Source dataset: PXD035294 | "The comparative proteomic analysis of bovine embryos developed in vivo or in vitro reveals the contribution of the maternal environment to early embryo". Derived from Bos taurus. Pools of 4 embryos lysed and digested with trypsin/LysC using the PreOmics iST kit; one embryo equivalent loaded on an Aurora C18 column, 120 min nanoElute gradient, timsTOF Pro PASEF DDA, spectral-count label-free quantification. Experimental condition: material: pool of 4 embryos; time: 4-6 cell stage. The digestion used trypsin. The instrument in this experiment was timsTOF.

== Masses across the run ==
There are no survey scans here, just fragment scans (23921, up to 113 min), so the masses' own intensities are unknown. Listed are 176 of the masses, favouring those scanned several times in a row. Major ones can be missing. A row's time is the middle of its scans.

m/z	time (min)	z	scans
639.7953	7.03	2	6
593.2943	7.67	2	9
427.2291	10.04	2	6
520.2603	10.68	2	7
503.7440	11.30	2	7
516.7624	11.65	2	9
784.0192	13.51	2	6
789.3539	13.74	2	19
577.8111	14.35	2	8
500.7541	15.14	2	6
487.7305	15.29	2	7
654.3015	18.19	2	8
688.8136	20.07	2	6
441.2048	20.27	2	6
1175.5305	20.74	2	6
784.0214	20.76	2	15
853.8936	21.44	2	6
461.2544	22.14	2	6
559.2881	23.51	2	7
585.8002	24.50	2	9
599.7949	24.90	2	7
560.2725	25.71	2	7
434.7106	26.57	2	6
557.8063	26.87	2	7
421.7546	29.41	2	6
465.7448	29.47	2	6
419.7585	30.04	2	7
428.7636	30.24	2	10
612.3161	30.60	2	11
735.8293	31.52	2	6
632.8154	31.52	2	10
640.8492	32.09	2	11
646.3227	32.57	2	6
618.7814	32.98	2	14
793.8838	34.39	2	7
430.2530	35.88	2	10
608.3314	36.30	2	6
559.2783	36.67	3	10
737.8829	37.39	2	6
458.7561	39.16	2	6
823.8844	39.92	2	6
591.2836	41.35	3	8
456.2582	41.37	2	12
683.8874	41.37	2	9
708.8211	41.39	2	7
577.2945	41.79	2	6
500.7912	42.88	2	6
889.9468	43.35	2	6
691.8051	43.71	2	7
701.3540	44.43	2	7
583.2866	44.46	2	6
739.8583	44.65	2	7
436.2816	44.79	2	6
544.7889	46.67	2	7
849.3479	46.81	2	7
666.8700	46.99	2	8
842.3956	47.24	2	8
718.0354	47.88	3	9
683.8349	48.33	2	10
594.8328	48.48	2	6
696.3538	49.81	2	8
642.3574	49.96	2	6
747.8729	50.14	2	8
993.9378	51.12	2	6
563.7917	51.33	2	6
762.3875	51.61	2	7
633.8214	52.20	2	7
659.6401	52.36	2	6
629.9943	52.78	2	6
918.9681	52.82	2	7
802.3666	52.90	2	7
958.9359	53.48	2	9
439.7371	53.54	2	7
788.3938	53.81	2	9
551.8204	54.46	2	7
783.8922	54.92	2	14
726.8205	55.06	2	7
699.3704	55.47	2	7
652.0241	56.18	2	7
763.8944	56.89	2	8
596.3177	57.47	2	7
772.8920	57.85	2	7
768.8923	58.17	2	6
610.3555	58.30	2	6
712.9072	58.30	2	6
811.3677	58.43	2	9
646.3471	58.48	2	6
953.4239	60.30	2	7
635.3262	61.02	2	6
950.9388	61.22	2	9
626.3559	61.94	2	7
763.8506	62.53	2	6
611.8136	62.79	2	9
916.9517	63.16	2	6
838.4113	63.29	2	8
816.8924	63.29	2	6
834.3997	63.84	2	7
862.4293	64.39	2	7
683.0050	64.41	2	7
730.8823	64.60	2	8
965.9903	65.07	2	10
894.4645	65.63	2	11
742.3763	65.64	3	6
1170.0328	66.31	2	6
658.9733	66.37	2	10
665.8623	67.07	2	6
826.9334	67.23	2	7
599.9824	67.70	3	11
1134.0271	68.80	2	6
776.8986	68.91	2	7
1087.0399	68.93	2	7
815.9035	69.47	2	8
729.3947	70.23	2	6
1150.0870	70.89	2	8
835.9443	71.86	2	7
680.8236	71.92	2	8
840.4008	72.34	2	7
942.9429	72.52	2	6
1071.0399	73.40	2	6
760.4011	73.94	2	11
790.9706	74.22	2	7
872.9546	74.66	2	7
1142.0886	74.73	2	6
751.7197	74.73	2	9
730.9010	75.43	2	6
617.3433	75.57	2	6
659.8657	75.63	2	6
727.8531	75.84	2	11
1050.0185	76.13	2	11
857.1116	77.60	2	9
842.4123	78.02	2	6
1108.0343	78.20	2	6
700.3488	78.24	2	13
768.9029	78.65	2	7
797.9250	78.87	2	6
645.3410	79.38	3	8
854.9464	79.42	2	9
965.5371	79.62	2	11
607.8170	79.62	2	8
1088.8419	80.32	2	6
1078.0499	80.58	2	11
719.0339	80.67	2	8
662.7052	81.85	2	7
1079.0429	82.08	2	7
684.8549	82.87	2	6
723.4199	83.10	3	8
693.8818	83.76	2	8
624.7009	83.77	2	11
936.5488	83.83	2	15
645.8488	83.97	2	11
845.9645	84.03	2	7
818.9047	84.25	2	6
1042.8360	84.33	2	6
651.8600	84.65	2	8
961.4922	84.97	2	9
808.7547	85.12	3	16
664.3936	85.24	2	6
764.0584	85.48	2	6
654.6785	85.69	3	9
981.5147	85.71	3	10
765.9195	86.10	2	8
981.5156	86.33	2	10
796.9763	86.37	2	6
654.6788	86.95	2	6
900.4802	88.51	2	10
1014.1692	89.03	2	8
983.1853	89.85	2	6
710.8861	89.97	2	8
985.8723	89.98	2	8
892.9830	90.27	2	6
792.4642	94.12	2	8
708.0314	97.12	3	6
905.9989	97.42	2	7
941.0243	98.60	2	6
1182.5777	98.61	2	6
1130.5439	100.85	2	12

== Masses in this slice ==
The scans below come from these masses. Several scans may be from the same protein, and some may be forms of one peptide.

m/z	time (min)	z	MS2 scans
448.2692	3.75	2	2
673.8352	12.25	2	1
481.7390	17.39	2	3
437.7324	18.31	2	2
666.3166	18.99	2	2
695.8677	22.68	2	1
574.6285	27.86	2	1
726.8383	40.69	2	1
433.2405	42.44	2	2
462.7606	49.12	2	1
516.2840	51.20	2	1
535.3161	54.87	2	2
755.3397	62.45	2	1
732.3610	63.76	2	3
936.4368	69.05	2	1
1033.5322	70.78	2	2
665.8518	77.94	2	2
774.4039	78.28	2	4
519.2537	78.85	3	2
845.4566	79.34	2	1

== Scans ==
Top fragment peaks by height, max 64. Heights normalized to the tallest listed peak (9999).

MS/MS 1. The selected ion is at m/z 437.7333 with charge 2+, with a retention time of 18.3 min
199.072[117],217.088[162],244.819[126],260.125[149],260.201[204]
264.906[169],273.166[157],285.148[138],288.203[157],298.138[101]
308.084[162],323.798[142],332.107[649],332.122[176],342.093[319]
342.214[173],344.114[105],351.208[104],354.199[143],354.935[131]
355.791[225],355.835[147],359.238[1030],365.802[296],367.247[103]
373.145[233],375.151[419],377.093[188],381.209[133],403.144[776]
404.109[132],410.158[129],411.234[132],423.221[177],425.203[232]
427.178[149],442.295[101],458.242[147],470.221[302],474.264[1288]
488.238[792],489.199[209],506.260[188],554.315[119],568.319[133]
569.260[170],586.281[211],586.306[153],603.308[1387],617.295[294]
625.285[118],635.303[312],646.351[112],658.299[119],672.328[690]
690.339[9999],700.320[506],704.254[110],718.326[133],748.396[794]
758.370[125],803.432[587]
Fragment assignments:
- 690.339: y6
- 603.308: y5
- 474.264: y4
- 359.238: y3
- 403.144: internal SEDA
- 672.328: y6-H2O
- 332.107: internal SED
- 803.432: y7
- 586.281: y5-NH3
- 342.214: y3-NH3
- 569.260: b6-H2O
- 288.203: y2
Interpretation: ALSEDAIR
Confidence: 0.99

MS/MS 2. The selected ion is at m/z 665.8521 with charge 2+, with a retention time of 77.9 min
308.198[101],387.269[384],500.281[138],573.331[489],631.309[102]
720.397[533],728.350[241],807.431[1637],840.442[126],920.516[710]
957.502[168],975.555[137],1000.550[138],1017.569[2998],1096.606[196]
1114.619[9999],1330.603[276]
Fragment assignments:
- 1114.619: y10
- 1017.569: y9
- 807.431: y7
- 920.516: y8
- 720.397: y6
- 573.331: y5
- 387.269: y3
- 1096.606: y10-H2O
- 500.281: y9-H2O^2
- 1000.550: y9-NH3
- 631.309: internal PLSFAD
Interpretation: TDPPLSFADLVR
Confidence: 0.99

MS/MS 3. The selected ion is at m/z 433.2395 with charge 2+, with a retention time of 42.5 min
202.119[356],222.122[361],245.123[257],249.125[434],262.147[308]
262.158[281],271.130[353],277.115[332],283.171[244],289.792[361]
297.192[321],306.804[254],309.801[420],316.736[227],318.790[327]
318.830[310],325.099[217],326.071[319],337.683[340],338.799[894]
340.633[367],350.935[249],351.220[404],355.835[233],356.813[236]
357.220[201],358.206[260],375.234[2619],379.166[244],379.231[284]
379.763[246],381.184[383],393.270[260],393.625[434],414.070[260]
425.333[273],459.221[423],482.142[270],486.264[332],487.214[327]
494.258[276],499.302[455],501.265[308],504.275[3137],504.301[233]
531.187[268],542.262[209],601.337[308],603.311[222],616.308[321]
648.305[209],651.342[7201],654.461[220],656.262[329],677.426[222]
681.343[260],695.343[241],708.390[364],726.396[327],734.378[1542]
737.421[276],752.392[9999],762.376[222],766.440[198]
Fragment assignments:
- 752.392: y6
- 651.342: y5
- 504.275: y4
- 375.234: y3
- 734.378: y6-H2O
- 277.115: internal FE
- 486.264: y4-H2O
- 262.147: y2
- 358.206: y3-NH3
- 245.123: y2-NH3
- 357.220: y3-H2O
Interpretation: ITFELSR
Confidence: 0.50
Alternative assignments: LTFELSR (0.50)
The I/L forms fit the peaks equally well.

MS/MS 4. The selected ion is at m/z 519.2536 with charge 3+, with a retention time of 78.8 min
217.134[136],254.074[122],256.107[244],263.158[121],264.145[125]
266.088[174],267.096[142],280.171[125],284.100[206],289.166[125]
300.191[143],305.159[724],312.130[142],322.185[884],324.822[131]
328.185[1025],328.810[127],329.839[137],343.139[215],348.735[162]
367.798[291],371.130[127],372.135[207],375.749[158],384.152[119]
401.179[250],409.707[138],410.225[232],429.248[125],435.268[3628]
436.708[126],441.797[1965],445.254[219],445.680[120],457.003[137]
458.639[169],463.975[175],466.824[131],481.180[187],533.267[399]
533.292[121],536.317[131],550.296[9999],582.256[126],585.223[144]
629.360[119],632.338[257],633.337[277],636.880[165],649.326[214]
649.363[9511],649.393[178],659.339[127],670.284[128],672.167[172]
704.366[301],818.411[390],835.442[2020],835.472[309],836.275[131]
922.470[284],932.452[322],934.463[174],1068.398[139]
Fragment assignments: -
Interpretation: unknown

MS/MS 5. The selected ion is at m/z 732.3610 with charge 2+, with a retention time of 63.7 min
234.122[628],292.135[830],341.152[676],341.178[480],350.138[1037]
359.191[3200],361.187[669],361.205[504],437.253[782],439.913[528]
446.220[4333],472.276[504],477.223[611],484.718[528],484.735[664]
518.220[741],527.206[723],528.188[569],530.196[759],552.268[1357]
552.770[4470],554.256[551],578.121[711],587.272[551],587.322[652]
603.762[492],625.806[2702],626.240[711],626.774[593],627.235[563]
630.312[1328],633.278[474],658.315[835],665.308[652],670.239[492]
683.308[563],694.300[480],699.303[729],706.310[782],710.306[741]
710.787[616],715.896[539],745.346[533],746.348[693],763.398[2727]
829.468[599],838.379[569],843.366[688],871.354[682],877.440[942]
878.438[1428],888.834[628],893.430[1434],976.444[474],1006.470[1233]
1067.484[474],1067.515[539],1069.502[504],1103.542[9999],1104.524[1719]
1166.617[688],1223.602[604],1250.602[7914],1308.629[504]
Fragment assignments:
- 1103.542: y10
- 1250.602: y11
- 446.220: y4
- 359.191: y3
- 763.398: y7
- 625.806: y11^2
- 552.268: y10^2
- 1006.470: y9
- 877.440: y8
- 658.315: internal PENGFL
- 361.187: b3
- 683.308: b6-H2O
- 587.272: b5
- 341.178: y3-H2O
Interpretation: VNFPENGFLSPDK
Confidence: 0.99

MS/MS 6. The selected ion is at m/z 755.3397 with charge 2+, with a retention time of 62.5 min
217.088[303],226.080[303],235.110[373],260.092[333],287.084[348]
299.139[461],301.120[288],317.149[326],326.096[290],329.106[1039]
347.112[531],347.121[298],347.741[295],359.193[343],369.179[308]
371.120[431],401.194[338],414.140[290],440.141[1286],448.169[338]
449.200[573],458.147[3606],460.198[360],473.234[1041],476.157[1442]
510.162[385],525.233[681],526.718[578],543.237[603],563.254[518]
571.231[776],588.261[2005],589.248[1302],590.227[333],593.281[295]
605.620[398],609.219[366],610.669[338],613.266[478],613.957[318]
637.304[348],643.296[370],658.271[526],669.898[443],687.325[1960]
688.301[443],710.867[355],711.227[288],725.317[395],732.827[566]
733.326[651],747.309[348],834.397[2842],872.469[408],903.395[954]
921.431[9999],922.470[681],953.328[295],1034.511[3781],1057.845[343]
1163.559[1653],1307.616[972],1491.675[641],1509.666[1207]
Fragment assignments:
- 921.431: y7
- 1034.511: y8
- 458.147: b5-H2O
- 834.397: y6
- 588.261: y4
- 687.325: y5
- 1163.559: y9
- 476.157: b5
- 589.248: b6
- 1509.666: p
- 473.234: y3
- 329.106: b4-H2O
- 1307.616: y11
- 571.231: b6-H2O
- 525.233: internal FVDY
- 449.200: internal SFVD
- 658.271: b7-H2O
- 260.092: b3
- 347.121: b4
Interpretation: SDGSEISFVDYYK
Confidence: 0.99

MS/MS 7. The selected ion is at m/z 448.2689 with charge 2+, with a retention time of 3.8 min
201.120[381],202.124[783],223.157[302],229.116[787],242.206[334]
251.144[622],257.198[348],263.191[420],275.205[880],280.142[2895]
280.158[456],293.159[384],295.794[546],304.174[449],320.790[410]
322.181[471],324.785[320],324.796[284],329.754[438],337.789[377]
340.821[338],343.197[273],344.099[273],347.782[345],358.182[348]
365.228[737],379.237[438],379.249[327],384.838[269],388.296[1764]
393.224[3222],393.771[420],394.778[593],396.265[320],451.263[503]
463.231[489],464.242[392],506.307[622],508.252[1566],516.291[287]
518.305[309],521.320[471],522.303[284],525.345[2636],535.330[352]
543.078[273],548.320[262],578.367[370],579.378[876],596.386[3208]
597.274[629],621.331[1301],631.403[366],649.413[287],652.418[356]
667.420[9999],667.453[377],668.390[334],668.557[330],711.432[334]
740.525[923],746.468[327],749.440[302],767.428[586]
Fragment assignments:
- 667.420: y6
- 393.224: internal IAAH
- 596.386: y5
- 525.345: y4
- 388.296: y3
- 508.252: b5
- 621.331: b6
- 275.205: y2
- 229.116: b2
- 201.120: a2
- 257.198: y2-H2O
- 749.440: b7
Interpretation: DIAAHIKK
Confidence: 0.99

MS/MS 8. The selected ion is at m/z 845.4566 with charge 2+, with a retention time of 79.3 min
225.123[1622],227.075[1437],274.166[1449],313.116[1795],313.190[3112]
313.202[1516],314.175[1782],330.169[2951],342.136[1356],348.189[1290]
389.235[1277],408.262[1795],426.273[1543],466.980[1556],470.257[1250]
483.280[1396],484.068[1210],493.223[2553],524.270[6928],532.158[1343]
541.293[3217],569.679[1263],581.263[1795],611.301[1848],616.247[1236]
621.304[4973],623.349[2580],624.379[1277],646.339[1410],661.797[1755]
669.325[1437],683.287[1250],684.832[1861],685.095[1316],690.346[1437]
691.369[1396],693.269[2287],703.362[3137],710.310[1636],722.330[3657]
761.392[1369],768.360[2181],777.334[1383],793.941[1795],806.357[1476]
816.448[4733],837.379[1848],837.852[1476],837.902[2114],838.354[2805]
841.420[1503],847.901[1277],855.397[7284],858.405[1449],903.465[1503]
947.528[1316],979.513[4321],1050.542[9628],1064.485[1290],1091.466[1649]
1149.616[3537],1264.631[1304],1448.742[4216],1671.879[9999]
Fragment assignments:
- 1050.542: y9
- 524.270: b5-NH3
- 816.448: y7
- 979.513: y8
- 1448.742: y13
- 1149.616: y10
- 541.293: b5
- 703.362: y6
- 313.190: b3
- 623.349: b6-NH3
- 408.262: b4-H2O
- 225.123: b2-NH3
- 426.273: b4
- 646.339: y5
- 1264.631: y11
- 348.189: internal AYL
- 389.235: y3
Interpretation: QLALDVAYLGEQIEK
Confidence: 0.99

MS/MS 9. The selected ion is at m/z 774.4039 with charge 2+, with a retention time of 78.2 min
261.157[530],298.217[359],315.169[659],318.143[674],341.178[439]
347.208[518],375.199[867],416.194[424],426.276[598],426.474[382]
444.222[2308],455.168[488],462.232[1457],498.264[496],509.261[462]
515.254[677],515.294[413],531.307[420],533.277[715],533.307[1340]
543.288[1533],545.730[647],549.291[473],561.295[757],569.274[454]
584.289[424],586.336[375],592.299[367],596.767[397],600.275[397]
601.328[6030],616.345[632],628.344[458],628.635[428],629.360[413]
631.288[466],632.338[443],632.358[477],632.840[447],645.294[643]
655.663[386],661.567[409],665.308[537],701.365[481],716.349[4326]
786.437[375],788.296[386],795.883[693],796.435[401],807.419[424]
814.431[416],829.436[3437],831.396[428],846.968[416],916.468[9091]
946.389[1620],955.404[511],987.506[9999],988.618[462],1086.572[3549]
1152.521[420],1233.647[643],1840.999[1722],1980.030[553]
Fragment assignments:
- 987.506: y9
- 916.468: y8
- 601.328: y5
- 716.349: y6
- 1086.572: y10
- 829.436: y7
- 444.222: b5-H2O
- 543.288: b6-H2O
- 462.232: b5
- 533.307: a6
- 375.199: internal VAGF
- 561.295: b6
- 315.169: b4
- 1233.647: y11
- 701.365: b8-H2O
- 632.338: b7
Interpretation: SVAGFVASIDPDLTR
Confidence: 0.99

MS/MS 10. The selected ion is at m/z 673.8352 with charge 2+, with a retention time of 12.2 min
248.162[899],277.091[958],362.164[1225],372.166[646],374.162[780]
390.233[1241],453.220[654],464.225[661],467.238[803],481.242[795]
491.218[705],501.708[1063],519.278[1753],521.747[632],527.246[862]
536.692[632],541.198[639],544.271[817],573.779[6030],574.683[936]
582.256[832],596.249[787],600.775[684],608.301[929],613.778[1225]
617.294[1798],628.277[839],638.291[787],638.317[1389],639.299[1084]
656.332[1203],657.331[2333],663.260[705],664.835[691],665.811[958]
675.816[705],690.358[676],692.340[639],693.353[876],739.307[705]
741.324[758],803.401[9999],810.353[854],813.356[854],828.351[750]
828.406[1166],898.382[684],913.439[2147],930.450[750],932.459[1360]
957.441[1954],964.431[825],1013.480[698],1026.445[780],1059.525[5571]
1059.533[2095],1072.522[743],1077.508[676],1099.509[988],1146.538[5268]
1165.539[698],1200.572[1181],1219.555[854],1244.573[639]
Fragment assignments:
- 803.401: y7
- 573.779: y10^2
- 1059.525: y9
- 1146.538: y10
- 913.439: y8-H2O
- 957.441: b8
- 617.294: y11^2
- 519.278: y5
- 638.317: y6-H2O
- 390.233: y4
- 656.332: y6
- 1200.572: b11
- 828.406: b7
- 639.299: y6-NH3
- 1099.509: b10
- 608.301: y11-H2O^2
- 248.162: y2
- 527.246: b5-NH3
- 544.271: b5
- 664.835: p-H2O^2
- 600.775: b11^2
- 521.747: y9-NH3^2
Interpretation: LSSQQFHEAATK
Confidence: 0.99

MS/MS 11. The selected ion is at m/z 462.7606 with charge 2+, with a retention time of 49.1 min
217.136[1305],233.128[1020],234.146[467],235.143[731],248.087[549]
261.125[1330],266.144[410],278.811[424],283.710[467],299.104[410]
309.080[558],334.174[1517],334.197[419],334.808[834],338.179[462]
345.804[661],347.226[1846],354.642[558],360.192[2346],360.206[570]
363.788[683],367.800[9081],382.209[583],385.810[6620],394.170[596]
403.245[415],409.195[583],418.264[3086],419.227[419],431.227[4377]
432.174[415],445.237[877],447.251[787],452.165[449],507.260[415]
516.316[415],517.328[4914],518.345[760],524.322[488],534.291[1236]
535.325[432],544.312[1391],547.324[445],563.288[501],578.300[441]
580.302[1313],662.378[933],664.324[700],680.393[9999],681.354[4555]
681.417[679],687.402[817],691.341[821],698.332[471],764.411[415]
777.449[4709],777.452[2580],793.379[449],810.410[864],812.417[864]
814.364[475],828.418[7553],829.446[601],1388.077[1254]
Fragment assignments:
- 680.393: y6
- 517.328: y5
- 431.227: internal PYVA
- 418.264: y4
- 777.452: y7
- 360.192: internal PYV
- 347.226: y3
- 334.174: internal YVA
- 544.312: internal PYVAL
- 217.136: a2
- 662.378: y6-H2O
- 234.146: y2
- 578.300: b5
- 507.260: b4
Interpretation: FPYVALSK
Confidence: 0.99

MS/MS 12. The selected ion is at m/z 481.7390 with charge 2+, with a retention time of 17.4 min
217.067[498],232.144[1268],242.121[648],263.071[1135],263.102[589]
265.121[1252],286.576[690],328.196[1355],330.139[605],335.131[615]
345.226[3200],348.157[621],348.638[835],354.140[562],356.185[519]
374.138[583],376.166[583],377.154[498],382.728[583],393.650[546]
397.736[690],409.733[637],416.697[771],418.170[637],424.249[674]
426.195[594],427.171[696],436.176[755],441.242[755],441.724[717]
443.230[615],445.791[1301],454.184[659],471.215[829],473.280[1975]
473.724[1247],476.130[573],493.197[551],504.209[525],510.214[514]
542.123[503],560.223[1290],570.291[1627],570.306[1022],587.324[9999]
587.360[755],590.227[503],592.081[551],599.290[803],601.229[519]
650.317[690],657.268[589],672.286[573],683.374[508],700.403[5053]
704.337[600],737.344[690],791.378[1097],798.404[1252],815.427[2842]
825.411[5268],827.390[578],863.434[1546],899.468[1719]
Fragment assignments:
- 587.324: y5
- 700.403: y6
- 345.226: y3
- 815.427: y7
- 473.280: y4
- 328.196: y3-NH3
- 232.144: y2
- 798.404: y7-NH3
- 263.071: b2
- 570.306: y5-NH3
- 471.215: internal DLNQ
- 348.157: a3
- 426.195: b4-CH4SO
- 601.229: b5-NH3
- 683.374: y6-NH3
Interpretation: M[+15.9949]DLNQIGR
Confidence: 0.99

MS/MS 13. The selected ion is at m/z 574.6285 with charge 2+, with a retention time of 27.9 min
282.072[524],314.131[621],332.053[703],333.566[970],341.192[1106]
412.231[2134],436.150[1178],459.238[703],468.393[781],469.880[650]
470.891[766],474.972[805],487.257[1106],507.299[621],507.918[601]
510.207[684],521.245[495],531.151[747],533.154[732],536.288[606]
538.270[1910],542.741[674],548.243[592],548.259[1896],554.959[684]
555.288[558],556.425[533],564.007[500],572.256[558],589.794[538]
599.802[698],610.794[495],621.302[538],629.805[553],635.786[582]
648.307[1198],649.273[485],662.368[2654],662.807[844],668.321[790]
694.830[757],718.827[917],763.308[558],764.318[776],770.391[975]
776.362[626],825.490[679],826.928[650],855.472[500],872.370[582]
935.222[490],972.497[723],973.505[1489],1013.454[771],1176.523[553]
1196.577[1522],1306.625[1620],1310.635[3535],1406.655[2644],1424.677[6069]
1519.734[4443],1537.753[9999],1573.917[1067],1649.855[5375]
Fragment assignments: -
Interpretation: unassigned

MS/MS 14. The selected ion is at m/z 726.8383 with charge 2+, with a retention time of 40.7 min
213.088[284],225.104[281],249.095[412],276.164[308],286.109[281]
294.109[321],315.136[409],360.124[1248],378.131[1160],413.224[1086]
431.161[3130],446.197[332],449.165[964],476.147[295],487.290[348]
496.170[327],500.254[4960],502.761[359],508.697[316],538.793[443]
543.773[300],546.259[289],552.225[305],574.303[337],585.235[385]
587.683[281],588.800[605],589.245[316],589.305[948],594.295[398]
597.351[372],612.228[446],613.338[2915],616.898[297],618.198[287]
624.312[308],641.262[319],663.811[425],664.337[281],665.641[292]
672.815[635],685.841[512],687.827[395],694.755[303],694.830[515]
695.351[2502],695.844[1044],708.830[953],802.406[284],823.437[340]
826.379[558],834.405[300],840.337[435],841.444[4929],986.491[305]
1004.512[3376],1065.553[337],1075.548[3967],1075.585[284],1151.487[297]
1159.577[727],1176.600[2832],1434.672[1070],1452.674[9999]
Fragment assignments:
- 1452.674: p
- 500.254: y4
- 841.444: y7
- 1075.548: y9
- 1004.512: y8
- 431.161: b4-H2O
- 613.338: y5
- 1176.600: y10
- 360.124: b3-H2O
- 378.131: b3
- 413.224: y3
- 449.165: b4
- 1159.577: y10-NH3
- 588.800: y10^2
- 612.228: b5
- 840.337: b7
- 502.761: y8^2
- 823.437: y7-H2O
- 276.164: y2
- 986.491: y8-H2O
- 213.088: b2-CH4SO
Interpretation: M[+15.9949]ETAYDLISHTR
Confidence: 0.99

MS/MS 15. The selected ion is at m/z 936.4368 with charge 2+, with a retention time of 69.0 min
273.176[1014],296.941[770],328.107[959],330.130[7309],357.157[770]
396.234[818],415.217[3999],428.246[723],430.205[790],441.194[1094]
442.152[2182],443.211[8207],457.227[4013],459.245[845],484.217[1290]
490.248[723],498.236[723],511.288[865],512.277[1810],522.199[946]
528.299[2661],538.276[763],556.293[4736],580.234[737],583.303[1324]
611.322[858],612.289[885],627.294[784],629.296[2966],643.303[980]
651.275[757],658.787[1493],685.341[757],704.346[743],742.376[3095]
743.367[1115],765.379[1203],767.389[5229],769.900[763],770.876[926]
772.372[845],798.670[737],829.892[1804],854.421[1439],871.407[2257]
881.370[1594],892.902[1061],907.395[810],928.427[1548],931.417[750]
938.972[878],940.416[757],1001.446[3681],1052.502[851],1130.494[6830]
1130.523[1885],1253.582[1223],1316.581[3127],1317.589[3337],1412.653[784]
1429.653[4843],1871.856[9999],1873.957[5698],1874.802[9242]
Fragment assignments:
- 1871.856: p
- 443.211: b4
- 330.130: b3
- 1130.494: y10
- 767.389: y7
- 1429.653: y12
- 556.293: b5
- 457.227: internal DDII
- 415.217: a4
- 1001.446: y9
- 1317.589: y11 isotope
- 1316.581: y11
- 742.376: b6
- 528.299: a5
- 871.407: b7
- 658.787: y11^2
- 854.421: y8
- 583.303: y5
- 1412.653: y12-NH3
- 538.276: b5-H2O
Interpretation: VDDIIWEM[+15.9949]SPSSTFTK
Confidence: 0.99

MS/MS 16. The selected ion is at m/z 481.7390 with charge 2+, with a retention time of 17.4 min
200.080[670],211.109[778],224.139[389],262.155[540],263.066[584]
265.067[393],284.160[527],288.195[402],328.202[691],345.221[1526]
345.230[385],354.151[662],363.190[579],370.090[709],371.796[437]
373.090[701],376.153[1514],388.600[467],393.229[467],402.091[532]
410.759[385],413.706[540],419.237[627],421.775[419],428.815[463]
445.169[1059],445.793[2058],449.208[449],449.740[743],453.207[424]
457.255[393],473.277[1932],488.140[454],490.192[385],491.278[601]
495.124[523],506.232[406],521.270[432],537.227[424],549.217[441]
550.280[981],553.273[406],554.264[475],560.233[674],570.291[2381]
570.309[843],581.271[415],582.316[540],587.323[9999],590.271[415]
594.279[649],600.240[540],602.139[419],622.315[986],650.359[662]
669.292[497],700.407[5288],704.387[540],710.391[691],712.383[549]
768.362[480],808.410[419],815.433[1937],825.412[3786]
The same precursor as scan 12 and at about the same time. The peaks in common include that scan's b2, y3, y4, y5, y6 and y7.
Fragment assignments:
- 587.323: y5
- 700.407: y6
- 570.291: y5-NH3
- 815.433: y7
- 473.277: y4
- 345.221: y3
- 376.153: b3
- 449.740: p-CH4SO^2
- 328.202: y3-NH3
- 263.066: b2
- 600.240: b5-H2O
- 490.192: b4
Interpretation: M[+15.9949]DLNQIGR
Confidence: 0.99

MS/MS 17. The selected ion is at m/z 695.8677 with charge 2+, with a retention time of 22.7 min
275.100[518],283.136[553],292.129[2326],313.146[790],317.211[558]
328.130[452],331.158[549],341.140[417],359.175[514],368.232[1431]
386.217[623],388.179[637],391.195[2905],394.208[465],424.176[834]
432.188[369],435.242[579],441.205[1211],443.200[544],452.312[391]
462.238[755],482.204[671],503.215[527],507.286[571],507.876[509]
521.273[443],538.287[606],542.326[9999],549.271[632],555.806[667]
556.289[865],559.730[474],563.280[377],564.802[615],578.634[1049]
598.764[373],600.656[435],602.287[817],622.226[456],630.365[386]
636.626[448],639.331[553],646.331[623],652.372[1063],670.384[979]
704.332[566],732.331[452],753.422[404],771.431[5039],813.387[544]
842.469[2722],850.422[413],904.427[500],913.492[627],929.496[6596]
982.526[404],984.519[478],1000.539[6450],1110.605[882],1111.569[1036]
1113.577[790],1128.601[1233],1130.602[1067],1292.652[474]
Fragment assignments:
- 542.326: y5
- 929.496: y9
- 1000.539: y10
- 771.431: y7
- 391.195: b3
- 842.469: y8
- 292.129: internal YQ
- 1128.601: y11
- 1111.569: y11-NH3
- 670.384: y6
- 556.289: y11-NH3^2
- 602.287: b6-H2O
- 462.238: b4
- 388.179: internal SATQ
- 549.271: b5
- 386.217: y7^2
- 646.331: y12^2
- 564.802: y11^2
- 704.332: b7-NH3
- 317.211: y3
- 283.136: internal PQG
- 331.158: internal ASAT
- 753.422: y7-H2O
- 982.526: y10-H2O
Interpretation: VYQASATQPQGLK
Confidence: 0.99

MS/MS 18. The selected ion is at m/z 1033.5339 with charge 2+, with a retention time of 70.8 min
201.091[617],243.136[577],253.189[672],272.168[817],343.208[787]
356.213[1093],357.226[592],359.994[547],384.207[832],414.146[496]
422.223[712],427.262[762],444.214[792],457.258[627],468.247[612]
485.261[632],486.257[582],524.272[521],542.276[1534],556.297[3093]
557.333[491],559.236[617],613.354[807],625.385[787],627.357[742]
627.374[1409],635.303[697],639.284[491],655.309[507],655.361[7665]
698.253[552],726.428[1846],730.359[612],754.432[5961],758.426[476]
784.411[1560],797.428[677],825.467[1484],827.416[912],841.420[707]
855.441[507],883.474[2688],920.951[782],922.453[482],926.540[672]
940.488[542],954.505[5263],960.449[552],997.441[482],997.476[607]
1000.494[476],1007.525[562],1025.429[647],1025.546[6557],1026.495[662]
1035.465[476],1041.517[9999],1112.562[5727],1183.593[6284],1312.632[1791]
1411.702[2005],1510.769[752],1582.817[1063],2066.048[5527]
Fragment assignments:
- 1041.517: y9
- 655.361: b6
- 1025.546: b10
- 1183.593: y11
- 754.432: b7
- 1112.562: y10
- 2066.048: p
- 954.505: b9
- 556.297: b5
- 883.474: b8
- 1411.702: y13
- 1312.632: y12
- 356.213: b3
- 272.168: y2
- 343.208: y3
- 1510.769: y14
- 485.261: b4
- 1007.525: b10-H2O
- 557.333: y5
Interpretation: LLEEAVVEAAPEEETLAPR
Confidence: 0.99

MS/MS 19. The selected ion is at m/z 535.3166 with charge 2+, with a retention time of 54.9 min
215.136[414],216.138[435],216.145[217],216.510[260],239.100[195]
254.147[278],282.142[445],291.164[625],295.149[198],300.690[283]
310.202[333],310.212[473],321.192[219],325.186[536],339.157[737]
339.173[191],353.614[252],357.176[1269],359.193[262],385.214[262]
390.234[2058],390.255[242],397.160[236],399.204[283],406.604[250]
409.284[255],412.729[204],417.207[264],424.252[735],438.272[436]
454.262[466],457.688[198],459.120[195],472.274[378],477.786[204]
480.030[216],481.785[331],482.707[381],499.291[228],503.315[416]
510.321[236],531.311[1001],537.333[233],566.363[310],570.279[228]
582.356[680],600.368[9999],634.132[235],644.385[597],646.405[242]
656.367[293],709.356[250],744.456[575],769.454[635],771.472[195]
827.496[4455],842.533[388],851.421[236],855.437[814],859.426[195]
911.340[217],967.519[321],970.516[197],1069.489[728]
Fragment assignments:
- 600.368: y6
- 827.496: y9
- 390.234: y4
- 357.176: b4
- 582.356: y6-H2O
- 291.164: y3
- 325.186: internal GGIP
- 310.212: internal PIV
- 454.262: internal PIVGS
- 282.142: b3-H2O
- 503.315: y5
- 215.136: a2
- 300.690: y6^2
Interpretation: ELGGIPIVGSK
Confidence: 0.99

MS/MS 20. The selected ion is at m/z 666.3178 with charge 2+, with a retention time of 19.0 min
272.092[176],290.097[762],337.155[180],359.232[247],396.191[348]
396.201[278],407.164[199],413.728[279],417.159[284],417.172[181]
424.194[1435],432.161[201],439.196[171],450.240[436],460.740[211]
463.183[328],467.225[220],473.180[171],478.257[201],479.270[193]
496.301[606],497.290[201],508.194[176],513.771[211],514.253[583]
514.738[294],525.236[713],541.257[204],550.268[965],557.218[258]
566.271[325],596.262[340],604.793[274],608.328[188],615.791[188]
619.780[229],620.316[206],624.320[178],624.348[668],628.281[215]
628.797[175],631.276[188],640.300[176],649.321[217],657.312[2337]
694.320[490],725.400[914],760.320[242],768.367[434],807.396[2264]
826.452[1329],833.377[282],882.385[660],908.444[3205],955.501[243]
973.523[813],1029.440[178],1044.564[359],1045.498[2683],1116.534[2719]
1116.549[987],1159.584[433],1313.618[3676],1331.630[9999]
Fragment assignments:
- 1331.630: p
- 908.444: y7
- 1045.498: y8
- 657.312: p-H2O^2
- 807.396: y6
- 424.194: b4
- 1116.549: y9
- 550.268: y9-NH3^2
- 525.236: b5
- 882.385: b8
- 514.253: y8-H2O^2
- 694.320: y5
- 450.240: y3
- 514.738: y8-NH3^2
- 620.316: b6-H2O
- 407.164: b4-NH3
Interpretation: SQAHTLEDFQR
Confidence: 0.99

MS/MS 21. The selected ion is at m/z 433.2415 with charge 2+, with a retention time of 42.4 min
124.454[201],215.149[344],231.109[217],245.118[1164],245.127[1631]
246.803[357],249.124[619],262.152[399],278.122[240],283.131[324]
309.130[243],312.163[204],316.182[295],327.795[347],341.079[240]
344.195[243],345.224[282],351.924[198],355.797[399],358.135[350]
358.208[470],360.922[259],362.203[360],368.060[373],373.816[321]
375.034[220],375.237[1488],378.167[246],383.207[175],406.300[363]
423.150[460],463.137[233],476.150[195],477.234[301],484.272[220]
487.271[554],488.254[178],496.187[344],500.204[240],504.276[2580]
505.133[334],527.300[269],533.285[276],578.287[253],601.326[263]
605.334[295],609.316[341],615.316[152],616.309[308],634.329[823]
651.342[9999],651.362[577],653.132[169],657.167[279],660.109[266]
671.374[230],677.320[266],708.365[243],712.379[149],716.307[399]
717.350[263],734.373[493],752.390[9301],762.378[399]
Fragment assignments:
- 651.342: y5
- 752.390: y6
- 504.276: y4
- 245.127: y2-NH3
- 375.237: y3
- 634.329: y5-NH3
- 249.124: internal TF
- 734.373: y6-H2O
- 358.208: y3-NH3
- 262.152: y2
- 362.203: b3
- 477.234: internal FELS
- 378.167: internal TFE
- 344.195: b3-H2O
Interpretation: ITFELSR
Confidence: 0.50
Alternative assignments: LTFELSR (0.50)
The I/L forms fit the peaks equally well.

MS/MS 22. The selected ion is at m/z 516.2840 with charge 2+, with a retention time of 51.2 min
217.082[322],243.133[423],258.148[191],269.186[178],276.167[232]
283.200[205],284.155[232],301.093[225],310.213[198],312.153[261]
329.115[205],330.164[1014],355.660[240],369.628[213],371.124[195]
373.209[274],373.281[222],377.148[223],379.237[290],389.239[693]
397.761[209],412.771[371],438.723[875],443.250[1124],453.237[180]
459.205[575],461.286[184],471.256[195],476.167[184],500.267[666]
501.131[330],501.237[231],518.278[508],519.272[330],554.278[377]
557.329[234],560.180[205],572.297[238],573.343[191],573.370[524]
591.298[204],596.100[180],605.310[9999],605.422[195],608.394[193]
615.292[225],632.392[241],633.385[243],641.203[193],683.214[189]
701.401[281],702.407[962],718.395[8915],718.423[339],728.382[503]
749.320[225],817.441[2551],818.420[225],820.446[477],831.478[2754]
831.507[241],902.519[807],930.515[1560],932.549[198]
Fragment assignments:
- 605.310: y5
- 718.395: y6
- 831.478: y7
- 443.250: y8-NH3^2
- 330.164: internal LSE
- 902.519: y8
- 389.239: y3
- 500.267: y4-H2O
- 459.205: internal SELE
- 518.278: y4
- 243.133: internal EL
- 217.082: internal SE
- 312.153: internal LSE-H2O
- 258.148: y2-H2O
Interpretation: EALLSELEK
Confidence: 0.99
Another precursor seems to contribute: VLDELTLAR/2 at m/z 515.30, with y5 573.370, y6 702.407, y7 817.441, y8 930.515

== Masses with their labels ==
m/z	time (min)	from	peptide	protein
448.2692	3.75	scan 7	DIAAHIKK	DYNLL1
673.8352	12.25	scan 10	LSSQQFHEAATK	CHCHD6
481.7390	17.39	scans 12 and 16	M[+15.9949]DLNQIGR	PIWIL3
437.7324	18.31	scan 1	ALSEDAIR	DTYMK
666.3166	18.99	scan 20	SQAHTLEDFQR	HSD17B10
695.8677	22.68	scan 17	VYQASATQPQGLK	AKAP1
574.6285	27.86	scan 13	no label	-
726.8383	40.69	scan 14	M[+15.9949]ETAYDLISHTR	PIWIL3
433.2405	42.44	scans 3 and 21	ITFELSR (I or L uncertain)	PIWIL3
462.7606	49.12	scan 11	FPYVALSK	ALPL (or a close relative)
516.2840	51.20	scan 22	EALLSELEK	PIWIL3
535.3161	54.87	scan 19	ELGGIPIVGSK	ARMC10
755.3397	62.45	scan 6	SDGSEISFVDYYK	PIWIL3
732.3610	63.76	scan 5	VNFPENGFLSPDK	DNAJA1
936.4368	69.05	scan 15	VDDIIWEM[+15.9949]SPSSTFTK	PIWIL3
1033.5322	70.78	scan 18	LLEEAVVEAAPEEETLAPR	AKAP1
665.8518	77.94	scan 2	TDPPLSFADLVR	PIWIL3
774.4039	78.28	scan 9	SVAGFVASIDPDLTR	PIWIL3
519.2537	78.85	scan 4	no label	-
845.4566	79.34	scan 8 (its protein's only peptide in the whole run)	QLALDVAYLGEQIEK	COG2 (rests on one peptide)

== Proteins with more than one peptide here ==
- Scans 2, 3, 6, 9, 12, 14, 15, 16, 21 and 22: 8 peptides of PIWIL3 (PIWIL3, E1B838). These scans cover residues 38-49, 174-182, 219-225, 249-256, 302-313, 345-373 and 669-683 of its 890 residues.
- Scans 17 and 18: 2 peptides of A-kinase anchoring protein 1 (AKAP1, E1BMU6). These scans cover residues 235-253 and 311-323 of its 843 residues.